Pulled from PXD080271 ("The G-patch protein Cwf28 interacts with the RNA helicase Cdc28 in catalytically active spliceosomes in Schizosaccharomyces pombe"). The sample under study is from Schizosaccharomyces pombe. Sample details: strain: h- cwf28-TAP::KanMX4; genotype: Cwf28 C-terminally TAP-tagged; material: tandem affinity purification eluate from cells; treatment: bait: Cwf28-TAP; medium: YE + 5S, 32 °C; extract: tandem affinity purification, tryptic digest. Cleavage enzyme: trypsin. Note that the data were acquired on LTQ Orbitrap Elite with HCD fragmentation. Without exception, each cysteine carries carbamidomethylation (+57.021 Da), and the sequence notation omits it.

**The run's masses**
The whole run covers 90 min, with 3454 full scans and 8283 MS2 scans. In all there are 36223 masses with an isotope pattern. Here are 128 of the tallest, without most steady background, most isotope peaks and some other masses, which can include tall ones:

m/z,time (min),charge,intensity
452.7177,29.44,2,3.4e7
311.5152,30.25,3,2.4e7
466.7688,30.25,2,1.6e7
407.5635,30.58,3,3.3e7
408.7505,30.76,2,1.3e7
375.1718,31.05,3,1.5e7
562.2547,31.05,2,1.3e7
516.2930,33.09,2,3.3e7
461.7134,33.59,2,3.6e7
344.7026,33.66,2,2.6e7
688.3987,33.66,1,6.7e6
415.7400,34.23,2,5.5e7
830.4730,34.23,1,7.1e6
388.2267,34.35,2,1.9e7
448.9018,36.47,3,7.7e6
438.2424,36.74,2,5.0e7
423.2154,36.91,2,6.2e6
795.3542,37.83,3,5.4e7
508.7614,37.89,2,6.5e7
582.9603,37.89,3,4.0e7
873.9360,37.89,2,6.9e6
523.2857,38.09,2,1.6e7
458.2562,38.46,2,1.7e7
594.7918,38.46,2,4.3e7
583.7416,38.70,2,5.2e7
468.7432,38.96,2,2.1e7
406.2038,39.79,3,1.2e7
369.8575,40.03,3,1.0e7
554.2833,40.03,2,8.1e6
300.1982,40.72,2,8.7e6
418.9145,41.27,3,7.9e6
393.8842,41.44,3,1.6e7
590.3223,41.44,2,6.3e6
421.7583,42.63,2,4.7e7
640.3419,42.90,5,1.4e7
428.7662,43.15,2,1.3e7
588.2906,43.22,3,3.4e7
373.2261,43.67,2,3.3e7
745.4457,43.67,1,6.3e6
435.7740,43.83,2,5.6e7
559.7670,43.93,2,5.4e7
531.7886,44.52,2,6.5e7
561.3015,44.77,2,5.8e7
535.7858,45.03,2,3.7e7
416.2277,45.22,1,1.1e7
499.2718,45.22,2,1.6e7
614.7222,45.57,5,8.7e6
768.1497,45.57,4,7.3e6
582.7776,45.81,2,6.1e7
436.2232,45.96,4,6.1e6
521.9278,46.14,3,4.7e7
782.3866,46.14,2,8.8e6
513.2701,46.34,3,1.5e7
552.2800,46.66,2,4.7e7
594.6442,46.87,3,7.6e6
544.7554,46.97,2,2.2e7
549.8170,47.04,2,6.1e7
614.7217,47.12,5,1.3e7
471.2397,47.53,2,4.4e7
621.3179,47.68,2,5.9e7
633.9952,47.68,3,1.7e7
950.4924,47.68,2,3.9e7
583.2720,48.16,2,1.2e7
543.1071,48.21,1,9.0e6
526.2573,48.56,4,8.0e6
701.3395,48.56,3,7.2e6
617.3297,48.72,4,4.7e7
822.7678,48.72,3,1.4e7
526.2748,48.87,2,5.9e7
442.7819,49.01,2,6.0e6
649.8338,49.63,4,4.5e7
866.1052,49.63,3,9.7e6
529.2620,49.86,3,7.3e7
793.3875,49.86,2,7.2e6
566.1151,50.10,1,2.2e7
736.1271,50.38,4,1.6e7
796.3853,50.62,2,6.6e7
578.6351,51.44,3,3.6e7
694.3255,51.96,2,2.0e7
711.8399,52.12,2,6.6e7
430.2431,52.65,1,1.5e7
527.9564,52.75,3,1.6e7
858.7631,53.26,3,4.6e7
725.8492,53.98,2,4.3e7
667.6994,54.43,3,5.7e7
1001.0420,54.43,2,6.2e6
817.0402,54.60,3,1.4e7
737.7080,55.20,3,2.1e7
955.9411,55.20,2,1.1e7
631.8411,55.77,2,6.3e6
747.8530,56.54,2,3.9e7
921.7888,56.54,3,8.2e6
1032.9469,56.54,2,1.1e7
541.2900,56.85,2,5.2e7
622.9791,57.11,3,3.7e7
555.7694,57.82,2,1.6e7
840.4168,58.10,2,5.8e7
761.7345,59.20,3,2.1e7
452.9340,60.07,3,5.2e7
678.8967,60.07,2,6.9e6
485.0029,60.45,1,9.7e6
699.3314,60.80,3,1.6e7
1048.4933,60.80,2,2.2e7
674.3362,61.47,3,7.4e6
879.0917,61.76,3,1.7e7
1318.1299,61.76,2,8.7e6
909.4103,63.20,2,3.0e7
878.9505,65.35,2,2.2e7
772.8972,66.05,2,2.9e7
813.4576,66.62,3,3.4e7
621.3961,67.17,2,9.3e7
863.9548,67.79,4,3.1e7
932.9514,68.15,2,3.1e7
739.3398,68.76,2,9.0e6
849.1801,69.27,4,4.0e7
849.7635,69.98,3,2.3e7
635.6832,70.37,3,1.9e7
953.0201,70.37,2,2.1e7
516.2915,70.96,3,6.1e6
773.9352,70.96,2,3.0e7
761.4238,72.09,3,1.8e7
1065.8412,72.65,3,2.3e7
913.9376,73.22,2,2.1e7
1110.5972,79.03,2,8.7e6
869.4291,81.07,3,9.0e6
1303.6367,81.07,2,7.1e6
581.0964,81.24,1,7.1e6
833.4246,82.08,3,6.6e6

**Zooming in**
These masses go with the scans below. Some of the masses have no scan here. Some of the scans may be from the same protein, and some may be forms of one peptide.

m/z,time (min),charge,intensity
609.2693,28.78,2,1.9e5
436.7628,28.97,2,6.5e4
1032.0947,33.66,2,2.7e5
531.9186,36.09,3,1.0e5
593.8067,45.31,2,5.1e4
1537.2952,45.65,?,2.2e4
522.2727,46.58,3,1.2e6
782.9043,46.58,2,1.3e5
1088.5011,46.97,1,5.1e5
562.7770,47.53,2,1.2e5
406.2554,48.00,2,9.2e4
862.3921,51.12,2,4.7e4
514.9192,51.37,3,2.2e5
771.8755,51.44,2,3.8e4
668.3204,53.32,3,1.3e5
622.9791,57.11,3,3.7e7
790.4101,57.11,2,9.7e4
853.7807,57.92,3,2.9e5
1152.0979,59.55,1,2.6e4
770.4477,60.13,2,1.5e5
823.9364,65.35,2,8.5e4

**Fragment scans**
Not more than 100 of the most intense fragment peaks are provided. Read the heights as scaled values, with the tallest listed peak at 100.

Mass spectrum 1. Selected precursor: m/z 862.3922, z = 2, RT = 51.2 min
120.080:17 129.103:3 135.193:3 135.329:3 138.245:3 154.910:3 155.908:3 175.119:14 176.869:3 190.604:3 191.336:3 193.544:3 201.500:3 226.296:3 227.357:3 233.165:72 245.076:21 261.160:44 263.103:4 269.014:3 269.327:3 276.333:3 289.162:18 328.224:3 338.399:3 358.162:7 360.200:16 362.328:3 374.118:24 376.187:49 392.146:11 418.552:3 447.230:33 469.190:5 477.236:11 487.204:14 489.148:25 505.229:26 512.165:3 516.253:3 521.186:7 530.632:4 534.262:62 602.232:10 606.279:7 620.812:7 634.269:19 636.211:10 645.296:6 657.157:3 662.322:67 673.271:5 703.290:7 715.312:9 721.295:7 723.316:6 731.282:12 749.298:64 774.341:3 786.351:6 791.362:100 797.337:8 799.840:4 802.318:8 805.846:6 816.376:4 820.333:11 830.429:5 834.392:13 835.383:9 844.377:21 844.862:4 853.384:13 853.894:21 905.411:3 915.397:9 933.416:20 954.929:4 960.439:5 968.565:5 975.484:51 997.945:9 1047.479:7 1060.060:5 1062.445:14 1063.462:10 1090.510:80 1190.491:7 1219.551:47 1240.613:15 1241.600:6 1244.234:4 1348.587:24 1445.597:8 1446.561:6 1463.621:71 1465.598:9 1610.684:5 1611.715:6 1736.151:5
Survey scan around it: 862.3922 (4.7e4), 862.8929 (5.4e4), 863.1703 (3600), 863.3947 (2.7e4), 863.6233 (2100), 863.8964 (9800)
Match: LFDEEDIAEQSSANR - 98%
Protein: Eukaryotic translation initiation factor 3 subunit B (SPAC25G10.08, Q10425)
Peaks accounted for: 175.119 = y1; 289.162 = y2; 360.200 = y3; 447.230 = y4; 534.262 = y5; 662.322 = y6; 791.362 = y7; 975.484 = y9; 1090.510 = y10; 1219.551 = y11; 1348.587 = y12; 1463.621 = y13; 1610.684 = y14; 805.846 = y14++; 261.160 = b2; 376.187 = b3; 505.229 = b4; 634.269 = b5; 749.298 = b6; 933.416 = b8; 516.253 = y5-H2O; 645.296 = y6-NH3; 774.341 = y7-NH3; 723.316 = y13-H2O++; 797.337 = y14-NH3++; 731.282 = b6-H2O; 844.377 = b7-H2O; 233.165 = a2; 477.236 = a4; 606.279 = a5; 853.384 = precursor-H2O++; 245.076 = internal DE; 263.103 = internal FD; 358.162 = internal EDI; 374.118 = internal DEE; 392.146 = internal FDE; 487.204 = internal EEDI; 489.148 = internal DEED; 521.186 = internal FDEE; 120.080 = imm. F; 853.894 = precursor-H2O++ isotope

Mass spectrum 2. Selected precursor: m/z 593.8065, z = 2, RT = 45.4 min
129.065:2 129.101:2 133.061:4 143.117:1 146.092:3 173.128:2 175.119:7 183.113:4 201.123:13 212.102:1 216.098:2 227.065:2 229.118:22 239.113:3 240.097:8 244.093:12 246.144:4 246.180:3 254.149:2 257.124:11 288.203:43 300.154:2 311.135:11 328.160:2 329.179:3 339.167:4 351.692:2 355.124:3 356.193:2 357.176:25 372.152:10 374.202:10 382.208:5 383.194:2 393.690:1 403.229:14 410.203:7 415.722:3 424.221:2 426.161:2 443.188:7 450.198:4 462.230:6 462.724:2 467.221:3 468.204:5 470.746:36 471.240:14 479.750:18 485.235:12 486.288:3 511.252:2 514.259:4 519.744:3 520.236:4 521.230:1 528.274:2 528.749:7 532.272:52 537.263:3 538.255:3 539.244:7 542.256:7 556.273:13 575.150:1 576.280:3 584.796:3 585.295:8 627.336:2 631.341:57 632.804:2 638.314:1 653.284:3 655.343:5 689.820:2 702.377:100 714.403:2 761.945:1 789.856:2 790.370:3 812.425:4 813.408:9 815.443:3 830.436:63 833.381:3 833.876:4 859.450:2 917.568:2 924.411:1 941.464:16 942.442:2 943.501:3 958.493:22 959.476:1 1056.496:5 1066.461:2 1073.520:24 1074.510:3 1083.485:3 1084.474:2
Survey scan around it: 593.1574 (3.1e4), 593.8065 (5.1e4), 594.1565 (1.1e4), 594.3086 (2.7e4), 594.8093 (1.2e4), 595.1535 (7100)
Match: LDQQAVEDLR - 99%
Protein: Iron-sulfur cluster biogenesis chaperone, mitochondrial (ssc1, P22774)
Peaks accounted for: 175.119 = y1; 288.203 = y2; 403.229 = y3; 532.272 = y4; 631.341 = y5; 702.377 = y6; 351.692 = y6++; 830.436 = y7; 415.722 = y7++; 958.493 = y8; 479.750 = y8++; 1073.520 = y9; 537.263 = y9++; 229.118 = b2; 357.176 = b3; 485.235 = b4; 556.273 = b5; 655.343 = b6; 514.259 = y4-H2O; 812.425 = y7-H2O; 813.408 = y7-NH3; 941.464 = y8-NH3; 470.746 = y8-H2O++; 471.240 = y8-NH3++; 1056.496 = y9-NH3; 528.749 = y9-NH3++; 339.167 = b3-H2O; 467.221 = b4-H2O; 468.204 = b4-NH3; 539.244 = b5-NH3; 638.314 = b6-NH3; 201.123 = a2; 329.179 = a3; 528.274 = a5; 584.796 = precursor-H2O++; 585.295 = precursor-NH3++; 216.098 = internal DQ-CO; 244.093 = internal DQ; 257.124 = internal QQ; 300.154 = internal AVE; 328.160 = internal QQA; 372.152 = internal DQQ; 443.188 = internal DQQA

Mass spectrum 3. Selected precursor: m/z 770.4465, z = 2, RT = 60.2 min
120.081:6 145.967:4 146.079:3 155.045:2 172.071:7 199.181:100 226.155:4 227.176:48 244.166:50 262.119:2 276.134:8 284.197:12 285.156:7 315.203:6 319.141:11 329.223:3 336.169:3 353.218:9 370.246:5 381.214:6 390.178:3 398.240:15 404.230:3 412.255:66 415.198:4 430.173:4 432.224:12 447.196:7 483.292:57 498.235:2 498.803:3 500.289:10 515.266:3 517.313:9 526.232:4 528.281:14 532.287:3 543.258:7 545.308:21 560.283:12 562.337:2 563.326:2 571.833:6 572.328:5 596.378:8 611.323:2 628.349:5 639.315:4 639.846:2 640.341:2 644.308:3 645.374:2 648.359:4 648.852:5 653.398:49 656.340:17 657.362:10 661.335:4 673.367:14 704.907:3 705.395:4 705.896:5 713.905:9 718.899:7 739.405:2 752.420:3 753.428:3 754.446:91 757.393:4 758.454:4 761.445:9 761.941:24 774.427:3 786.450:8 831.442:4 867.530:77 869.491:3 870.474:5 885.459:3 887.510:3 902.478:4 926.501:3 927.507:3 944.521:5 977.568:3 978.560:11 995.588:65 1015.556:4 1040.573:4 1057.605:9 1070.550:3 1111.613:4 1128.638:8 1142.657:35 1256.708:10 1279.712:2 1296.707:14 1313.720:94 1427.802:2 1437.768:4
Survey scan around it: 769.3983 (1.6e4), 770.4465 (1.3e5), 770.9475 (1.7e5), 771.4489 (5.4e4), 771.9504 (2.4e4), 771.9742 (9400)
Match: LIGNFQLTGIAPAPK - 99%
Protein: Iron-sulfur cluster biogenesis chaperone, mitochondrial (ssc1, P22774)
Peaks accounted for: 244.166 = y2; 315.203 = y3; 412.255 = y4; 483.292 = y5; 596.378 = y6; 653.398 = y7; 754.446 = y8; 867.530 = y9; 995.588 = y10; 1142.657 = y11; 571.833 = y11++; 1256.708 = y12; 1313.720 = y13; 657.362 = y13++; 713.905 = y14++; 227.176 = b2; 284.197 = b3; 398.240 = b4; 545.308 = b5; 673.367 = b6; 786.450 = b7; 944.521 = b9; 1057.605 = b10; 1128.638 = b11; 226.155 = y2-H2O; 978.560 = y10-NH3; 648.359 = y13-H2O++; 648.852 = y13-NH3++; 704.907 = y14-H2O++; 705.395 = y14-NH3++; 381.214 = b4-NH3; 528.281 = b5-NH3; 656.340 = b6-NH3; 869.491 = b8-H2O; 870.474 = b8-NH3; 926.501 = b9-H2O; 1040.573 = b10-NH3; 1111.613 = b11-NH3; 1279.712 = b13-NH3; 199.181 = a2; 370.246 = a4; 517.313 = a5; 645.374 = a6; 758.454 = a7; 761.445 = precursor-H2O++; 761.941 = precursor-NH3++; 172.071 = internal GN; 262.119 = internal NF; 276.134 = internal FQ; 285.156 = internal IGN; 319.141 = internal GNF; 353.218 = internal IAPA; 390.178 = internal NFQ; 432.224 = internal IGNF; 447.196 = internal GNFQ; 120.081 = imm. F; 705.896 = y14-NH3++ isotope; 927.507 = b9-H2O isotope

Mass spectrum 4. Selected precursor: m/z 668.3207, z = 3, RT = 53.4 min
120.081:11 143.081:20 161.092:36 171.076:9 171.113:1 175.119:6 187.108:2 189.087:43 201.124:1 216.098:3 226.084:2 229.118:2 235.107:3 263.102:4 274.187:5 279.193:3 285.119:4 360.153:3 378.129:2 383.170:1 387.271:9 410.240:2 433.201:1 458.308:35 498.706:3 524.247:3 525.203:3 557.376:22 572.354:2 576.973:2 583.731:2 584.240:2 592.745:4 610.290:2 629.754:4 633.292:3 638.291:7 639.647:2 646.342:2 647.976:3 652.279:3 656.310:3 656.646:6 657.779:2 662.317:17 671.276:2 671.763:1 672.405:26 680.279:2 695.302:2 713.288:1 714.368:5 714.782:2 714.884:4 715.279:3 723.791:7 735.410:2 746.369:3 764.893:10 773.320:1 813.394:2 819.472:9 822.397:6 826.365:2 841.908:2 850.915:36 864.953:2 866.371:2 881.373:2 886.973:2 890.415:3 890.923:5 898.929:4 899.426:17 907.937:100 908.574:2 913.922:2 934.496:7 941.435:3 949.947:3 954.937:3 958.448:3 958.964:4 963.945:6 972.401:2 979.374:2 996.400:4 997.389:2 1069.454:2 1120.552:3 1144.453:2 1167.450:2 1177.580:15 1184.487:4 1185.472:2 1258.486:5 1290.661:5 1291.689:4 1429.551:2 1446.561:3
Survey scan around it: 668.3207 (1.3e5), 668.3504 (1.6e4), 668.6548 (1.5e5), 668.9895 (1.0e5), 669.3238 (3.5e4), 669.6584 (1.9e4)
Match: STNGDTHLGGEDFDVALVR - 99%
Protein: Iron-sulfur cluster biogenesis chaperone, mitochondrial (ssc1, P22774)
Peaks accounted for: 175.119 = y1; 274.187 = y2; 387.271 = y3; 458.308 = y4; 557.376 = y5; 279.193 = y5++; 672.405 = y6; 819.472 = y7; 410.240 = y7++; 934.496 = y8; 1120.552 = y10; 1177.580 = y11; 1290.661 = y12; 714.368 = y13++; 764.893 = y14++; 822.397 = y15++; 850.915 = y16++; 907.937 = y17++; 958.448 = y18++; 189.087 = b2; 360.153 = b4; 713.288 = b7; 826.365 = b8; 1069.454 = b11; 1184.487 = b12; 592.745 = b12++; 1446.561 = b14; 723.791 = b14++; 773.320 = b15++; 813.394 = y15-H2O++; 841.908 = y16-H2O++; 898.929 = y17-H2O++; 899.426 = y17-NH3++; 949.947 = y18-NH3++; 171.076 = b2-H2O; 285.119 = b3-H2O; 866.371 = b9-NH3; 1167.450 = b12-NH3; 583.731 = b12-H2O++; 1429.551 = b14-NH3; 714.782 = b14-H2O++; 715.279 = b14-NH3++; 161.092 = a2; 662.317 = precursor-H2O+++; 171.113 = internal LG; 216.098 = internal TN; 235.107 = internal DF-CO; 263.102 = internal DF; 378.129 = internal DFD; 120.081 = imm. F

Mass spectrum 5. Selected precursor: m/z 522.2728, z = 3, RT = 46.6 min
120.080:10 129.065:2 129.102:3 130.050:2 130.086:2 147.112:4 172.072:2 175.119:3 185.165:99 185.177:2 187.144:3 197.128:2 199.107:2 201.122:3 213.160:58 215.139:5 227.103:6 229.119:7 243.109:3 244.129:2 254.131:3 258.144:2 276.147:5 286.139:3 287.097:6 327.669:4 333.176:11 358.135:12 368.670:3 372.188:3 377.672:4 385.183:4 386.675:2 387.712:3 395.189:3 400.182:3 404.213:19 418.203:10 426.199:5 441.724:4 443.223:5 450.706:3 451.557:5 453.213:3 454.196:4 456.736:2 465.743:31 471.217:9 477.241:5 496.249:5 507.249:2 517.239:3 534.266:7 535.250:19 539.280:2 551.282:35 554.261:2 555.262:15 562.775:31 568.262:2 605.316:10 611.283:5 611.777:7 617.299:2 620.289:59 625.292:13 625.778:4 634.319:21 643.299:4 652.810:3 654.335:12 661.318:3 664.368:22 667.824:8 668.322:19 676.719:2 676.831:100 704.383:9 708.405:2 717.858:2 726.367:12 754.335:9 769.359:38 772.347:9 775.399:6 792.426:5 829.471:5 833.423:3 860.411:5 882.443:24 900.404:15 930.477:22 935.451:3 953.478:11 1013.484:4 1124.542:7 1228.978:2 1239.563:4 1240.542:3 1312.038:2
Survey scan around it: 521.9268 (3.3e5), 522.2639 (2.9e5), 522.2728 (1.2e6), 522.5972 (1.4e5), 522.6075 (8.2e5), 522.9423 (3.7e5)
Match: LVIDGNAIDVHNER - 99%
Protein: Glyceraldehyde-3-phosphate dehydrogenase 1 (tdh1, P78958)
Peaks accounted for: 175.119 = y1; 418.203 = y3; 555.262 = y4; 654.335 = y5; 327.669 = y5++; 769.359 = y6; 385.183 = y6++; 882.443 = y7; 441.724 = y7++; 953.478 = y8; 477.241 = y8++; 534.266 = y9++; 1124.542 = y10; 562.775 = y10++; 1239.563 = y11; 620.289 = y11++; 676.831 = y12++; 451.557 = y12+++; 726.367 = y13++; 213.160 = b2; 554.261 = y10-NH3++; 611.283 = y11-H2O++; 611.777 = y11-NH3++; 667.824 = y12-H2O++; 668.322 = y12-NH3++; 717.858 = y13-NH3++; 185.165 = a2; 172.072 = internal GN; 201.122 = internal ID-CO; 229.119 = internal ID; 243.109 = internal GNA; 286.139 = internal IDG; 287.097 = internal DGN; 358.135 = internal DGNA; 400.182 = internal IDGN
Apparently also in the isolation window: EIRDEEQLFAGEK [z=3] - 147.112 = y1; 333.176 = y3; 404.213 = y4; 551.282 = y5; 664.368 = y6; 772.347 = b6; 792.426 = y7; 900.404 = b7; 1013.484 = b8

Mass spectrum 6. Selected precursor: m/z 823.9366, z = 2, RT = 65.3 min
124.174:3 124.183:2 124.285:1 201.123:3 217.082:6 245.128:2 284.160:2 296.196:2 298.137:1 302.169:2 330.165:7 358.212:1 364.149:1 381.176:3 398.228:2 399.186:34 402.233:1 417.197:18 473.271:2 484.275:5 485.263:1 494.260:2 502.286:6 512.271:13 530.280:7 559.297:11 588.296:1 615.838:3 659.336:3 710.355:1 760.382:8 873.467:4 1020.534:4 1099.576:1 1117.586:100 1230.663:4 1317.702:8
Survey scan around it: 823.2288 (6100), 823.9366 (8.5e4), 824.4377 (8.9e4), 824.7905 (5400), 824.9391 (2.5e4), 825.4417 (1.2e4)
Match: TDISLPFITADATGPK - 99%
Protein: Iron-sulfur cluster biogenesis chaperone, mitochondrial (ssc1, P22774)
Peaks accounted for: 402.233 = y4; 473.271 = y5; 588.296 = y6; 659.336 = y7; 760.382 = y8; 873.467 = y9; 1020.534 = y10; 1117.586 = y11; 559.297 = y11++; 1230.663 = y12; 615.838 = y12++; 1317.702 = y13; 217.082 = b2; 330.165 = b3; 417.197 = b4; 530.280 = b5; 284.160 = y3-NH3; 1099.576 = y11-H2O; 399.186 = b4-H2O; 512.271 = b5-H2O; 302.169 = a3; 502.286 = a5; 201.123 = internal IS; 245.128 = internal PF; 358.212 = internal LPF

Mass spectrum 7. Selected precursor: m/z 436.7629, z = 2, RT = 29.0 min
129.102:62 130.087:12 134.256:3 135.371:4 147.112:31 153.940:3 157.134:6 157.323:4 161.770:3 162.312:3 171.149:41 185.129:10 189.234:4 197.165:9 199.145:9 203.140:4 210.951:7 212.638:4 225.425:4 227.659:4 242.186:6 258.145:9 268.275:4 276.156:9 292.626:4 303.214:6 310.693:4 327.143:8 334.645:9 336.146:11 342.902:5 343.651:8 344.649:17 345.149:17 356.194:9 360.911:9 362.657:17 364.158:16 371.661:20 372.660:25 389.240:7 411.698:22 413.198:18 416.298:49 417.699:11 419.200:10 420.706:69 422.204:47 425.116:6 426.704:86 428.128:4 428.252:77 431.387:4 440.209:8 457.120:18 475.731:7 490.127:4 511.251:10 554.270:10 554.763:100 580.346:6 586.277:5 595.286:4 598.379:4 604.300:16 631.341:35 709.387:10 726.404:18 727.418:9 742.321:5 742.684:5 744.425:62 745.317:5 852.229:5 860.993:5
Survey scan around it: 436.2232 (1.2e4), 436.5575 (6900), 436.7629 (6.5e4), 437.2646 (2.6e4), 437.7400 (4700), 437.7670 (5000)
Match: KLNQLEK - 95%
Protein: Eukaryotic translation initiation factor 3 subunit B (SPAC25G10.08, Q10425)
Peaks accounted for: 147.112 = y1; 276.156 = y2; 389.240 = y3; 631.341 = y5; 744.425 = y6; 242.186 = b2; 129.102 = y1-H2O; 130.087 = y1-NH3; 258.145 = y2-H2O; 580.346 = b5-NH3; 709.387 = b6-NH3; 428.252 = precursor-NH3++; 356.194 = internal LNQ

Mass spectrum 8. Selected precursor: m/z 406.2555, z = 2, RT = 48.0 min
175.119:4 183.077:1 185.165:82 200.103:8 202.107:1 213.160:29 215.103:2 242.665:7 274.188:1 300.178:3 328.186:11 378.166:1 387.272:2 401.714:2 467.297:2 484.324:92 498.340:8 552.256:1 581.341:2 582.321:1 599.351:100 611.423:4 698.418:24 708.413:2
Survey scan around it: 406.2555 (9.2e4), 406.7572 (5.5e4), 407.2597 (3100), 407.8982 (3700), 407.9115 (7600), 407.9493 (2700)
Match: LVDPLVR - 99%
Protein: Iron-sulfur cluster biogenesis chaperone, mitochondrial (ssc1, P22774)
Peaks accounted for: 175.119 = y1; 274.188 = y2; 387.272 = y3; 484.324 = y4; 242.665 = y4++; 599.351 = y5; 300.178 = y5++; 698.418 = y6; 213.160 = b2; 328.186 = b3; 467.297 = y4-NH3; 581.341 = y5-H2O; 582.321 = y5-NH3; 185.165 = a2; 215.103 = internal VD

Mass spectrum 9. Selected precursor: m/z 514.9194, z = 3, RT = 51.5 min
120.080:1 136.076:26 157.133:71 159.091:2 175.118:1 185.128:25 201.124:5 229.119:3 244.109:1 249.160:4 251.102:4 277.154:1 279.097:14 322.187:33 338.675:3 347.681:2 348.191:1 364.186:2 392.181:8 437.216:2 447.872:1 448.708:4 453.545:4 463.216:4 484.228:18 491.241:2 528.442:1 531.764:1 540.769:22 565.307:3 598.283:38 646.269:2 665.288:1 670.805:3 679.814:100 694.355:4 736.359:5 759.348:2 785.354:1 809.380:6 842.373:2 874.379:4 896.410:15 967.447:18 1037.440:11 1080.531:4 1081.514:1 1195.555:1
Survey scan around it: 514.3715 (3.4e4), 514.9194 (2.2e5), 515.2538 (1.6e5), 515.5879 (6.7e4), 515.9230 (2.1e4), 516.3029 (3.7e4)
Match: ALYDIASDEKDFR - 99%
Protein: WW domain-containing protein C2F3.14c (SPAC2F3.14c, O14097)
Peaks accounted for: 175.118 = y1; 322.187 = y2; 437.216 = y3; 565.307 = y4; 694.355 = y5; 347.681 = y5++; 809.380 = y6; 896.410 = y7; 448.708 = y7++; 967.447 = y8; 484.228 = y8++; 1080.531 = y9; 540.769 = y9++; 1195.555 = y10; 598.283 = y10++; 679.814 = y11++; 453.545 = y11+++; 736.359 = y12++; 491.241 = y12+++; 185.128 = b2; 348.191 = b3; 463.216 = b4; 338.675 = y5-H2O++; 531.764 = y9-H2O++; 670.805 = y11-H2O++; 157.133 = a2; 201.124 = internal DI-CO; 229.119 = internal DI; 249.160 = internal LY-CO; 251.102 = internal YD-CO; 277.154 = internal LY; 279.097 = internal YD; 392.181 = internal LYD; 120.080 = imm. F; 136.076 = imm. Y

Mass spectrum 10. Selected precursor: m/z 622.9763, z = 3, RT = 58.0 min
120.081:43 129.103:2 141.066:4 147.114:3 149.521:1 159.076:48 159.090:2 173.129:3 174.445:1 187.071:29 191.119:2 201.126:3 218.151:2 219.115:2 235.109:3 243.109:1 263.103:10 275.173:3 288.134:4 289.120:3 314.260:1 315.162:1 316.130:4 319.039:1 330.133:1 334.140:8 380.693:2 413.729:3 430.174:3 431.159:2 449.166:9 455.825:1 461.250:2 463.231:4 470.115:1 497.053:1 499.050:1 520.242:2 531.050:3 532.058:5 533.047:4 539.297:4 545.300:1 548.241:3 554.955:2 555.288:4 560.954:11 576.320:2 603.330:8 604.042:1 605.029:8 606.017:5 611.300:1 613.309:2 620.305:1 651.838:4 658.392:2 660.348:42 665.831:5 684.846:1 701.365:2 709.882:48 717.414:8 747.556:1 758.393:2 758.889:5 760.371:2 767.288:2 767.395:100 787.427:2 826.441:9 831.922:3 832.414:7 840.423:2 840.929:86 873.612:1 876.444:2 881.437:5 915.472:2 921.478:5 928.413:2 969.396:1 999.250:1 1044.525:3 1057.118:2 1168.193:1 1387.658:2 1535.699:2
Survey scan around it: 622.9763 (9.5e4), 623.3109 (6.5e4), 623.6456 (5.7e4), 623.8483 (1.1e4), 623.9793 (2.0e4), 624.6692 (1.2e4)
Match: no confident match

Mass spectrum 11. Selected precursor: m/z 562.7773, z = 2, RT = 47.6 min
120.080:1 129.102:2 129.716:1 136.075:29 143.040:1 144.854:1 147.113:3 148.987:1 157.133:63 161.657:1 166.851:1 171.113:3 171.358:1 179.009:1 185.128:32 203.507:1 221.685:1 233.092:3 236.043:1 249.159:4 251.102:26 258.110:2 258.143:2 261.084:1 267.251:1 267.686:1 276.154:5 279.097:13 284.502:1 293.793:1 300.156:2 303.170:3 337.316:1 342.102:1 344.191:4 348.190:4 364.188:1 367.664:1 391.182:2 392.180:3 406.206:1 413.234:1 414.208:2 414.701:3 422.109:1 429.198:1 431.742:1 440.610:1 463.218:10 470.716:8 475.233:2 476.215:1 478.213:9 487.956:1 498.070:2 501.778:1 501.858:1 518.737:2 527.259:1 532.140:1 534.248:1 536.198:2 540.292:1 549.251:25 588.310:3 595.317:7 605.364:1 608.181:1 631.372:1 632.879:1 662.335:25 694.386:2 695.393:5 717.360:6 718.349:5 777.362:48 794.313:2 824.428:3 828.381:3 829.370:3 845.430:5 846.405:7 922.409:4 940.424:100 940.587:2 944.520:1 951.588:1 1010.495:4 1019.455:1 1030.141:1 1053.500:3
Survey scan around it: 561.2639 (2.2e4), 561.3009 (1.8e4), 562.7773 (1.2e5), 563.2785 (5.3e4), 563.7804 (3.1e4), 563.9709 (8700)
Compared with scan 9, this peptide measures about 418.20 Da lighter. Recurring here: that scan's b2, b3 and b4. Moved by the same mass: scan 9's y4 to 147.113 (y1 here), y5 to 276.154 (y2 here), y6 to 391.182 (y3 here), y7 to 478.213 (y4 here), y8 to 549.251 (y5 here).
Match: ALYDIASDEK - 99%
Protein: WW domain-containing protein C2F3.14c (SPAC2F3.14c, O14097)
Peaks accounted for: 147.113 = y1; 276.154 = y2; 391.182 = y3; 478.213 = y4; 549.251 = y5; 662.335 = y6; 777.362 = y7; 940.424 = y8; 470.716 = y8++; 1053.500 = y9; 527.259 = y9++; 185.128 = b2; 348.190 = b3; 463.218 = b4; 129.102 = y1-H2O; 258.143 = y2-H2O; 922.409 = y8-H2O; 157.133 = a2; 251.102 = internal YD-CO; 279.097 = internal YD; 300.156 = internal DIA; 392.180 = internal LYD; 136.075 = imm. Y

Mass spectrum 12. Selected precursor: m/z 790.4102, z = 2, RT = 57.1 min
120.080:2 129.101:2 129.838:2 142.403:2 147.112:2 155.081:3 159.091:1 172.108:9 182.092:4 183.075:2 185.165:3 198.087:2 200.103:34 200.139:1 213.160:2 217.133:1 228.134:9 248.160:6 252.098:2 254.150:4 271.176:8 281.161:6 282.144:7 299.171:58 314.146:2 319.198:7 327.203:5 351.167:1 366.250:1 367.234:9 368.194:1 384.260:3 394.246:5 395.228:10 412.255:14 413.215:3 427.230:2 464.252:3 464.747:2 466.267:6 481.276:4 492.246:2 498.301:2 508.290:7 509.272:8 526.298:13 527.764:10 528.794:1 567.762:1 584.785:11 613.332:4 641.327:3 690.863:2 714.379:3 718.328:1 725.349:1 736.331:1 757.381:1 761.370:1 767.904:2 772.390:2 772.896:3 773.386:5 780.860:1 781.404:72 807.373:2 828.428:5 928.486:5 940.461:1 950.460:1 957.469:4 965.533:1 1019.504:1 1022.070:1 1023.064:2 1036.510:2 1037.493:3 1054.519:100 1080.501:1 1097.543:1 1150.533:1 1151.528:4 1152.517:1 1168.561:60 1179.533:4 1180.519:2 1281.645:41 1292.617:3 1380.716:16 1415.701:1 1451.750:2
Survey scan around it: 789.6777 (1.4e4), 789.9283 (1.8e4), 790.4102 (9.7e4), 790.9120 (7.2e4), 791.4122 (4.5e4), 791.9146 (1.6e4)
Match: QAVINPENTFFATK - 99%
Protein: Iron-sulfur cluster biogenesis chaperone, mitochondrial (ssc1, P22774)
Peaks accounted for: 147.112 = y1; 248.160 = y2; 319.198 = y3; 466.267 = y4; 613.332 = y5; 714.379 = y6; 828.428 = y7; 957.469 = y8; 1054.519 = y9; 527.764 = y9++; 1168.561 = y10; 584.785 = y10++; 1281.645 = y11; 641.327 = y11++; 1380.716 = y12; 690.863 = y12++; 1451.750 = y13; 200.103 = b2; 299.171 = b3; 412.255 = b4; 526.298 = b5; 129.101 = y1-H2O; 1036.510 = y9-H2O; 1037.493 = y9-NH3; 1151.528 = y10-NH3; 182.092 = b2-H2O; 183.075 = b2-NH3; 281.161 = b3-H2O; 282.144 = b3-NH3; 394.246 = b4-H2O; 395.228 = b4-NH3; 508.290 = b5-H2O; 509.272 = b5-NH3; 950.460 = b9-NH3; 1415.701 = b13-H2O; 172.108 = a2; 271.176 = a3; 384.260 = a4; 498.301 = a5; 781.404 = precursor-H2O++; 185.165 = internal VI-CO; 200.139 = internal IN-CO; 213.160 = internal VI; 228.134 = internal IN; 327.203 = internal VIN; 736.331 = internal PENTFF; 120.080 = imm. F

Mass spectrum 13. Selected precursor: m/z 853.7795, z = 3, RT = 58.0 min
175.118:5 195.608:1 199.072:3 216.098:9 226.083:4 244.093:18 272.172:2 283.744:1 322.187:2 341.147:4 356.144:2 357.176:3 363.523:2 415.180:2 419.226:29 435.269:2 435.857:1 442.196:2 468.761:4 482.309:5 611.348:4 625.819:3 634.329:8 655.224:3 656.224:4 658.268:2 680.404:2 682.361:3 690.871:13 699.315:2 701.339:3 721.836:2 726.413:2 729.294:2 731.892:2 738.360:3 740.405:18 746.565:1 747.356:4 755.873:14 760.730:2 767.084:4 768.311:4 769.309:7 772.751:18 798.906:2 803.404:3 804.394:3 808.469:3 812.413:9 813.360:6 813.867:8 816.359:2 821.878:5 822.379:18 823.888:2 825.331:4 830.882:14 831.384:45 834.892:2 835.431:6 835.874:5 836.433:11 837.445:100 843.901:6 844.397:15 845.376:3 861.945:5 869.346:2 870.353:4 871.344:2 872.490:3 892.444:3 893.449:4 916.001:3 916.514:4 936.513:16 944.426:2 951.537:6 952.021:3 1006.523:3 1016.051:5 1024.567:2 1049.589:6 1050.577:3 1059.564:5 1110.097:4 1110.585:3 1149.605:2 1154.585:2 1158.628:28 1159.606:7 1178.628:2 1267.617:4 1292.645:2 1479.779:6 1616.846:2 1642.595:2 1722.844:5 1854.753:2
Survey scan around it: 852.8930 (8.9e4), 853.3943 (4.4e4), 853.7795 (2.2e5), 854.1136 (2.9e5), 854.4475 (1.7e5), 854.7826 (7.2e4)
Match: NEPTSEASKPLLNELVPEEPLPR - 99%
Protein: WW domain-containing protein C2F3.14c (SPAC2F3.14c, O14097)
Peaks accounted for: 175.118 = y1; 272.172 = y2; 482.309 = y4; 611.348 = y5; 740.405 = y6; 837.445 = y7; 419.226 = y7++; 936.513 = y8; 468.761 = y8++; 1049.589 = y9; 1178.628 = y10; 808.469 = y14++; 872.490 = y15++; 951.537 = y17++; 1016.051 = y18++; 1059.564 = y19++; 1110.097 = y20++; 1158.628 = y21++; 772.751 = y21+++; 244.093 = b2; 341.147 = b3; 442.196 = b4; 658.268 = b6; 729.294 = b7; 944.426 = b9; 1154.585 = b11; 634.329 = b12++; 755.873 = b14++; 812.413 = b15++; 861.945 = b16++; 1050.577 = y19-H2O++; 1149.605 = y21-H2O++; 226.083 = b2-H2O; 625.819 = b12-NH3++; 747.356 = b14-NH3++; 803.404 = b15-H2O++; 216.098 = a2; 356.144 = internal PEE; 357.176 = internal LNE; 415.180 = internal EPTS

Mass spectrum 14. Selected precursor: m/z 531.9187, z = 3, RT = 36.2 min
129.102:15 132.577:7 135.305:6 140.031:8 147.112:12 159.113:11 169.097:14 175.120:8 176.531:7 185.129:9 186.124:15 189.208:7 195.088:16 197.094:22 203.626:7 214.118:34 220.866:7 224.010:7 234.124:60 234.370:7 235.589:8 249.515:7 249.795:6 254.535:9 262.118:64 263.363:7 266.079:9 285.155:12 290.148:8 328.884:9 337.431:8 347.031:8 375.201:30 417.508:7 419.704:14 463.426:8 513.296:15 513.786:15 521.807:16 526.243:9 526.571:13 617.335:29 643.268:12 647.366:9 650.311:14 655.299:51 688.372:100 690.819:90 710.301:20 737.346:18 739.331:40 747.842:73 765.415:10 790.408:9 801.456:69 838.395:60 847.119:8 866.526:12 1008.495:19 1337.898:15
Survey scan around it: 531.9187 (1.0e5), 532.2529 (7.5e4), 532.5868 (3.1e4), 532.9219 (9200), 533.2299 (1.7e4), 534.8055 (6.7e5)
Match: VNAGDEGITSEDMKK - 99%
Protein: Iron-sulfur cluster biogenesis chaperone, mitochondrial (ssc1, P22774)
Peaks accounted for: 147.112 = y1; 203.626 = y3++; 650.311 = y5; 737.346 = y6; 838.395 = y7; 419.704 = y7++; 1008.495 = y9; 655.299 = y12++; 690.819 = y13++; 747.842 = y14++; 214.118 = b2; 285.155 = b3; 643.268 = b7; 129.102 = y1-H2O; 197.094 = b2-NH3; 739.331 = b8-NH3; 186.124 = a2; 526.243 = precursor-NH3+++

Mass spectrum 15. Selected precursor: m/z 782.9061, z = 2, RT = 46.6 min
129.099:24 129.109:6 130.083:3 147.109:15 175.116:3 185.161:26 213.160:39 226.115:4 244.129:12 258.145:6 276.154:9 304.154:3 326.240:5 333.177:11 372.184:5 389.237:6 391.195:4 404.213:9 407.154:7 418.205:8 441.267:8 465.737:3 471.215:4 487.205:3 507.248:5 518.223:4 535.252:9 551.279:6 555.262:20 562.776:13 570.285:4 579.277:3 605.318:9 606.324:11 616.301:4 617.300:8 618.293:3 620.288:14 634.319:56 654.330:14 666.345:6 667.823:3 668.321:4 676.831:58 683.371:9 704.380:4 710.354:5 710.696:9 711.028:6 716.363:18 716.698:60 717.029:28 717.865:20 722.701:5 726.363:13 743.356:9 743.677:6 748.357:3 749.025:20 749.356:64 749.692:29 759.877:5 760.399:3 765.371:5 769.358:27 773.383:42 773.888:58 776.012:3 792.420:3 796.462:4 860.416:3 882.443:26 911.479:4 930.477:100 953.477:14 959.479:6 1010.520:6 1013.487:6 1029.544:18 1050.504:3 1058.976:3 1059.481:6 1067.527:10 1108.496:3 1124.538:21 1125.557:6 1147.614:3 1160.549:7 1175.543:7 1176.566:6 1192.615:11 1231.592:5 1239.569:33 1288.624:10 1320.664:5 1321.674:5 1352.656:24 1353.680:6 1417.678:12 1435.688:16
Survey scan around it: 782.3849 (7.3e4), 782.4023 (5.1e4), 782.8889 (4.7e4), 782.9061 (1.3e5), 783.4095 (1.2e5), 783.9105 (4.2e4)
Same neutral mass as scan 5, in a different charge state and at about the same time. Recurring here: scan 5's y7, y8, y10, y10++, y11, y11++, y12++ and y13++.
Match: LVIDGNAIDVHNER - 99%
Protein: Glyceraldehyde-3-phosphate dehydrogenase 1 (tdh1, P78958)
Peaks accounted for: 175.116 = y1; 418.205 = y3; 555.262 = y4; 654.330 = y5; 769.358 = y6; 882.443 = y7; 953.477 = y8; 1067.527 = y9; 1124.538 = y10; 562.776 = y10++; 1239.569 = y11; 620.288 = y11++; 1352.656 = y12; 676.831 = y12++; 726.363 = y13++; 213.160 = b2; 326.240 = b3; 441.267 = b4; 683.371 = b7; 796.462 = b8; 911.479 = b9; 1147.614 = b11; 1050.504 = y9-NH3; 667.823 = y12-H2O++; 668.321 = y12-NH3++; 666.345 = b7-NH3; 185.161 = a2
Apparently also in the isolation window: EIRDEEQLFAGEK [z=2] - 276.154 = y2; 333.177 = y3; 404.213 = y4; 551.279 = y5; 792.420 = y7; 1013.487 = b8; 1160.549 = b9; 1231.592 = b10

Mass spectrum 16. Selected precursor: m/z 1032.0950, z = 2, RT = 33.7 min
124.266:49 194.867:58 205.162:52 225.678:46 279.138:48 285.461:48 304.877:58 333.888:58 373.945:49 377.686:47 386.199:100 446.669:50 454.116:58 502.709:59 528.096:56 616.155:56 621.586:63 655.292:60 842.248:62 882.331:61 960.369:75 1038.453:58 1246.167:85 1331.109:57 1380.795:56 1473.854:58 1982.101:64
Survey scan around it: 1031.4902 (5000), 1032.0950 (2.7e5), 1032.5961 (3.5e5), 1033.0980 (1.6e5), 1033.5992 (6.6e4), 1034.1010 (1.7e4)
Match: unidentified

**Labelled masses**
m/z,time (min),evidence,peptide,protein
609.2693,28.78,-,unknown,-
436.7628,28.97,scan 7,KLNQLEK,SPAC25G10.08
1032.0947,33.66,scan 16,unknown,-
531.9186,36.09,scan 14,VNAGDEGITSEDMKK,ssc1
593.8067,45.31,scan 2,LDQQAVEDLR,ssc1
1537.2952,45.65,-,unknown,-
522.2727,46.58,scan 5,LVIDGNAIDVHNER,tdh1
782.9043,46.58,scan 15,LVIDGNAIDVHNER,tdh1
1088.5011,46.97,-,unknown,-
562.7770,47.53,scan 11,ALYDIASDEK,SPAC2F3.14c
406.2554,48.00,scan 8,LVDPLVR,ssc1
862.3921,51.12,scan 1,LFDEEDIAEQSSANR,SPAC25G10.08
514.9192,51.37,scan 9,ALYDIASDEKDFR,SPAC2F3.14c
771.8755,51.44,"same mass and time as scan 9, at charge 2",ALYDIASDEKDFR,SPAC2F3.14c
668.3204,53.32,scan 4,STNGDTHLGGEDFDVALVR,ssc1
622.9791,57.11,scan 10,unknown,-
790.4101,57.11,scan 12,QAVINPENTFFATK,ssc1
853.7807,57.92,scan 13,NEPTSEASKPLLNELVPEEPLPR,SPAC2F3.14c
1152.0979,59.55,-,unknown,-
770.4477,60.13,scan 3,LIGNFQLTGIAPAPK,ssc1
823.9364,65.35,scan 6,TDISLPFITADATGPK,ssc1

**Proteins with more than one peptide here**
- Scans 1 and 7: 2 peptides of Eukaryotic translation initiation factor 3 subunit B (SPAC25G10.08, Q10425). These scans cover residues 126-132 and 648-662 of its 725 residues.
- Scans 2, 3, 4, 6, 8, 12 and 14: 7 peptides of Iron-sulfur cluster biogenesis chaperone, mitochondrial (ssc1, P22774). These scans cover residues 105-118, 263-281, 322-337, 351-357, 496-510, 600-609 and 622-636 of its 674 residues.
- Scans 9, 11 and 13: 3 peptides of WW domain-containing protein C2F3.14c (SPAC2F3.14c, O14097). These scans cover residues 83-105 and 312-324 of its 331 residues.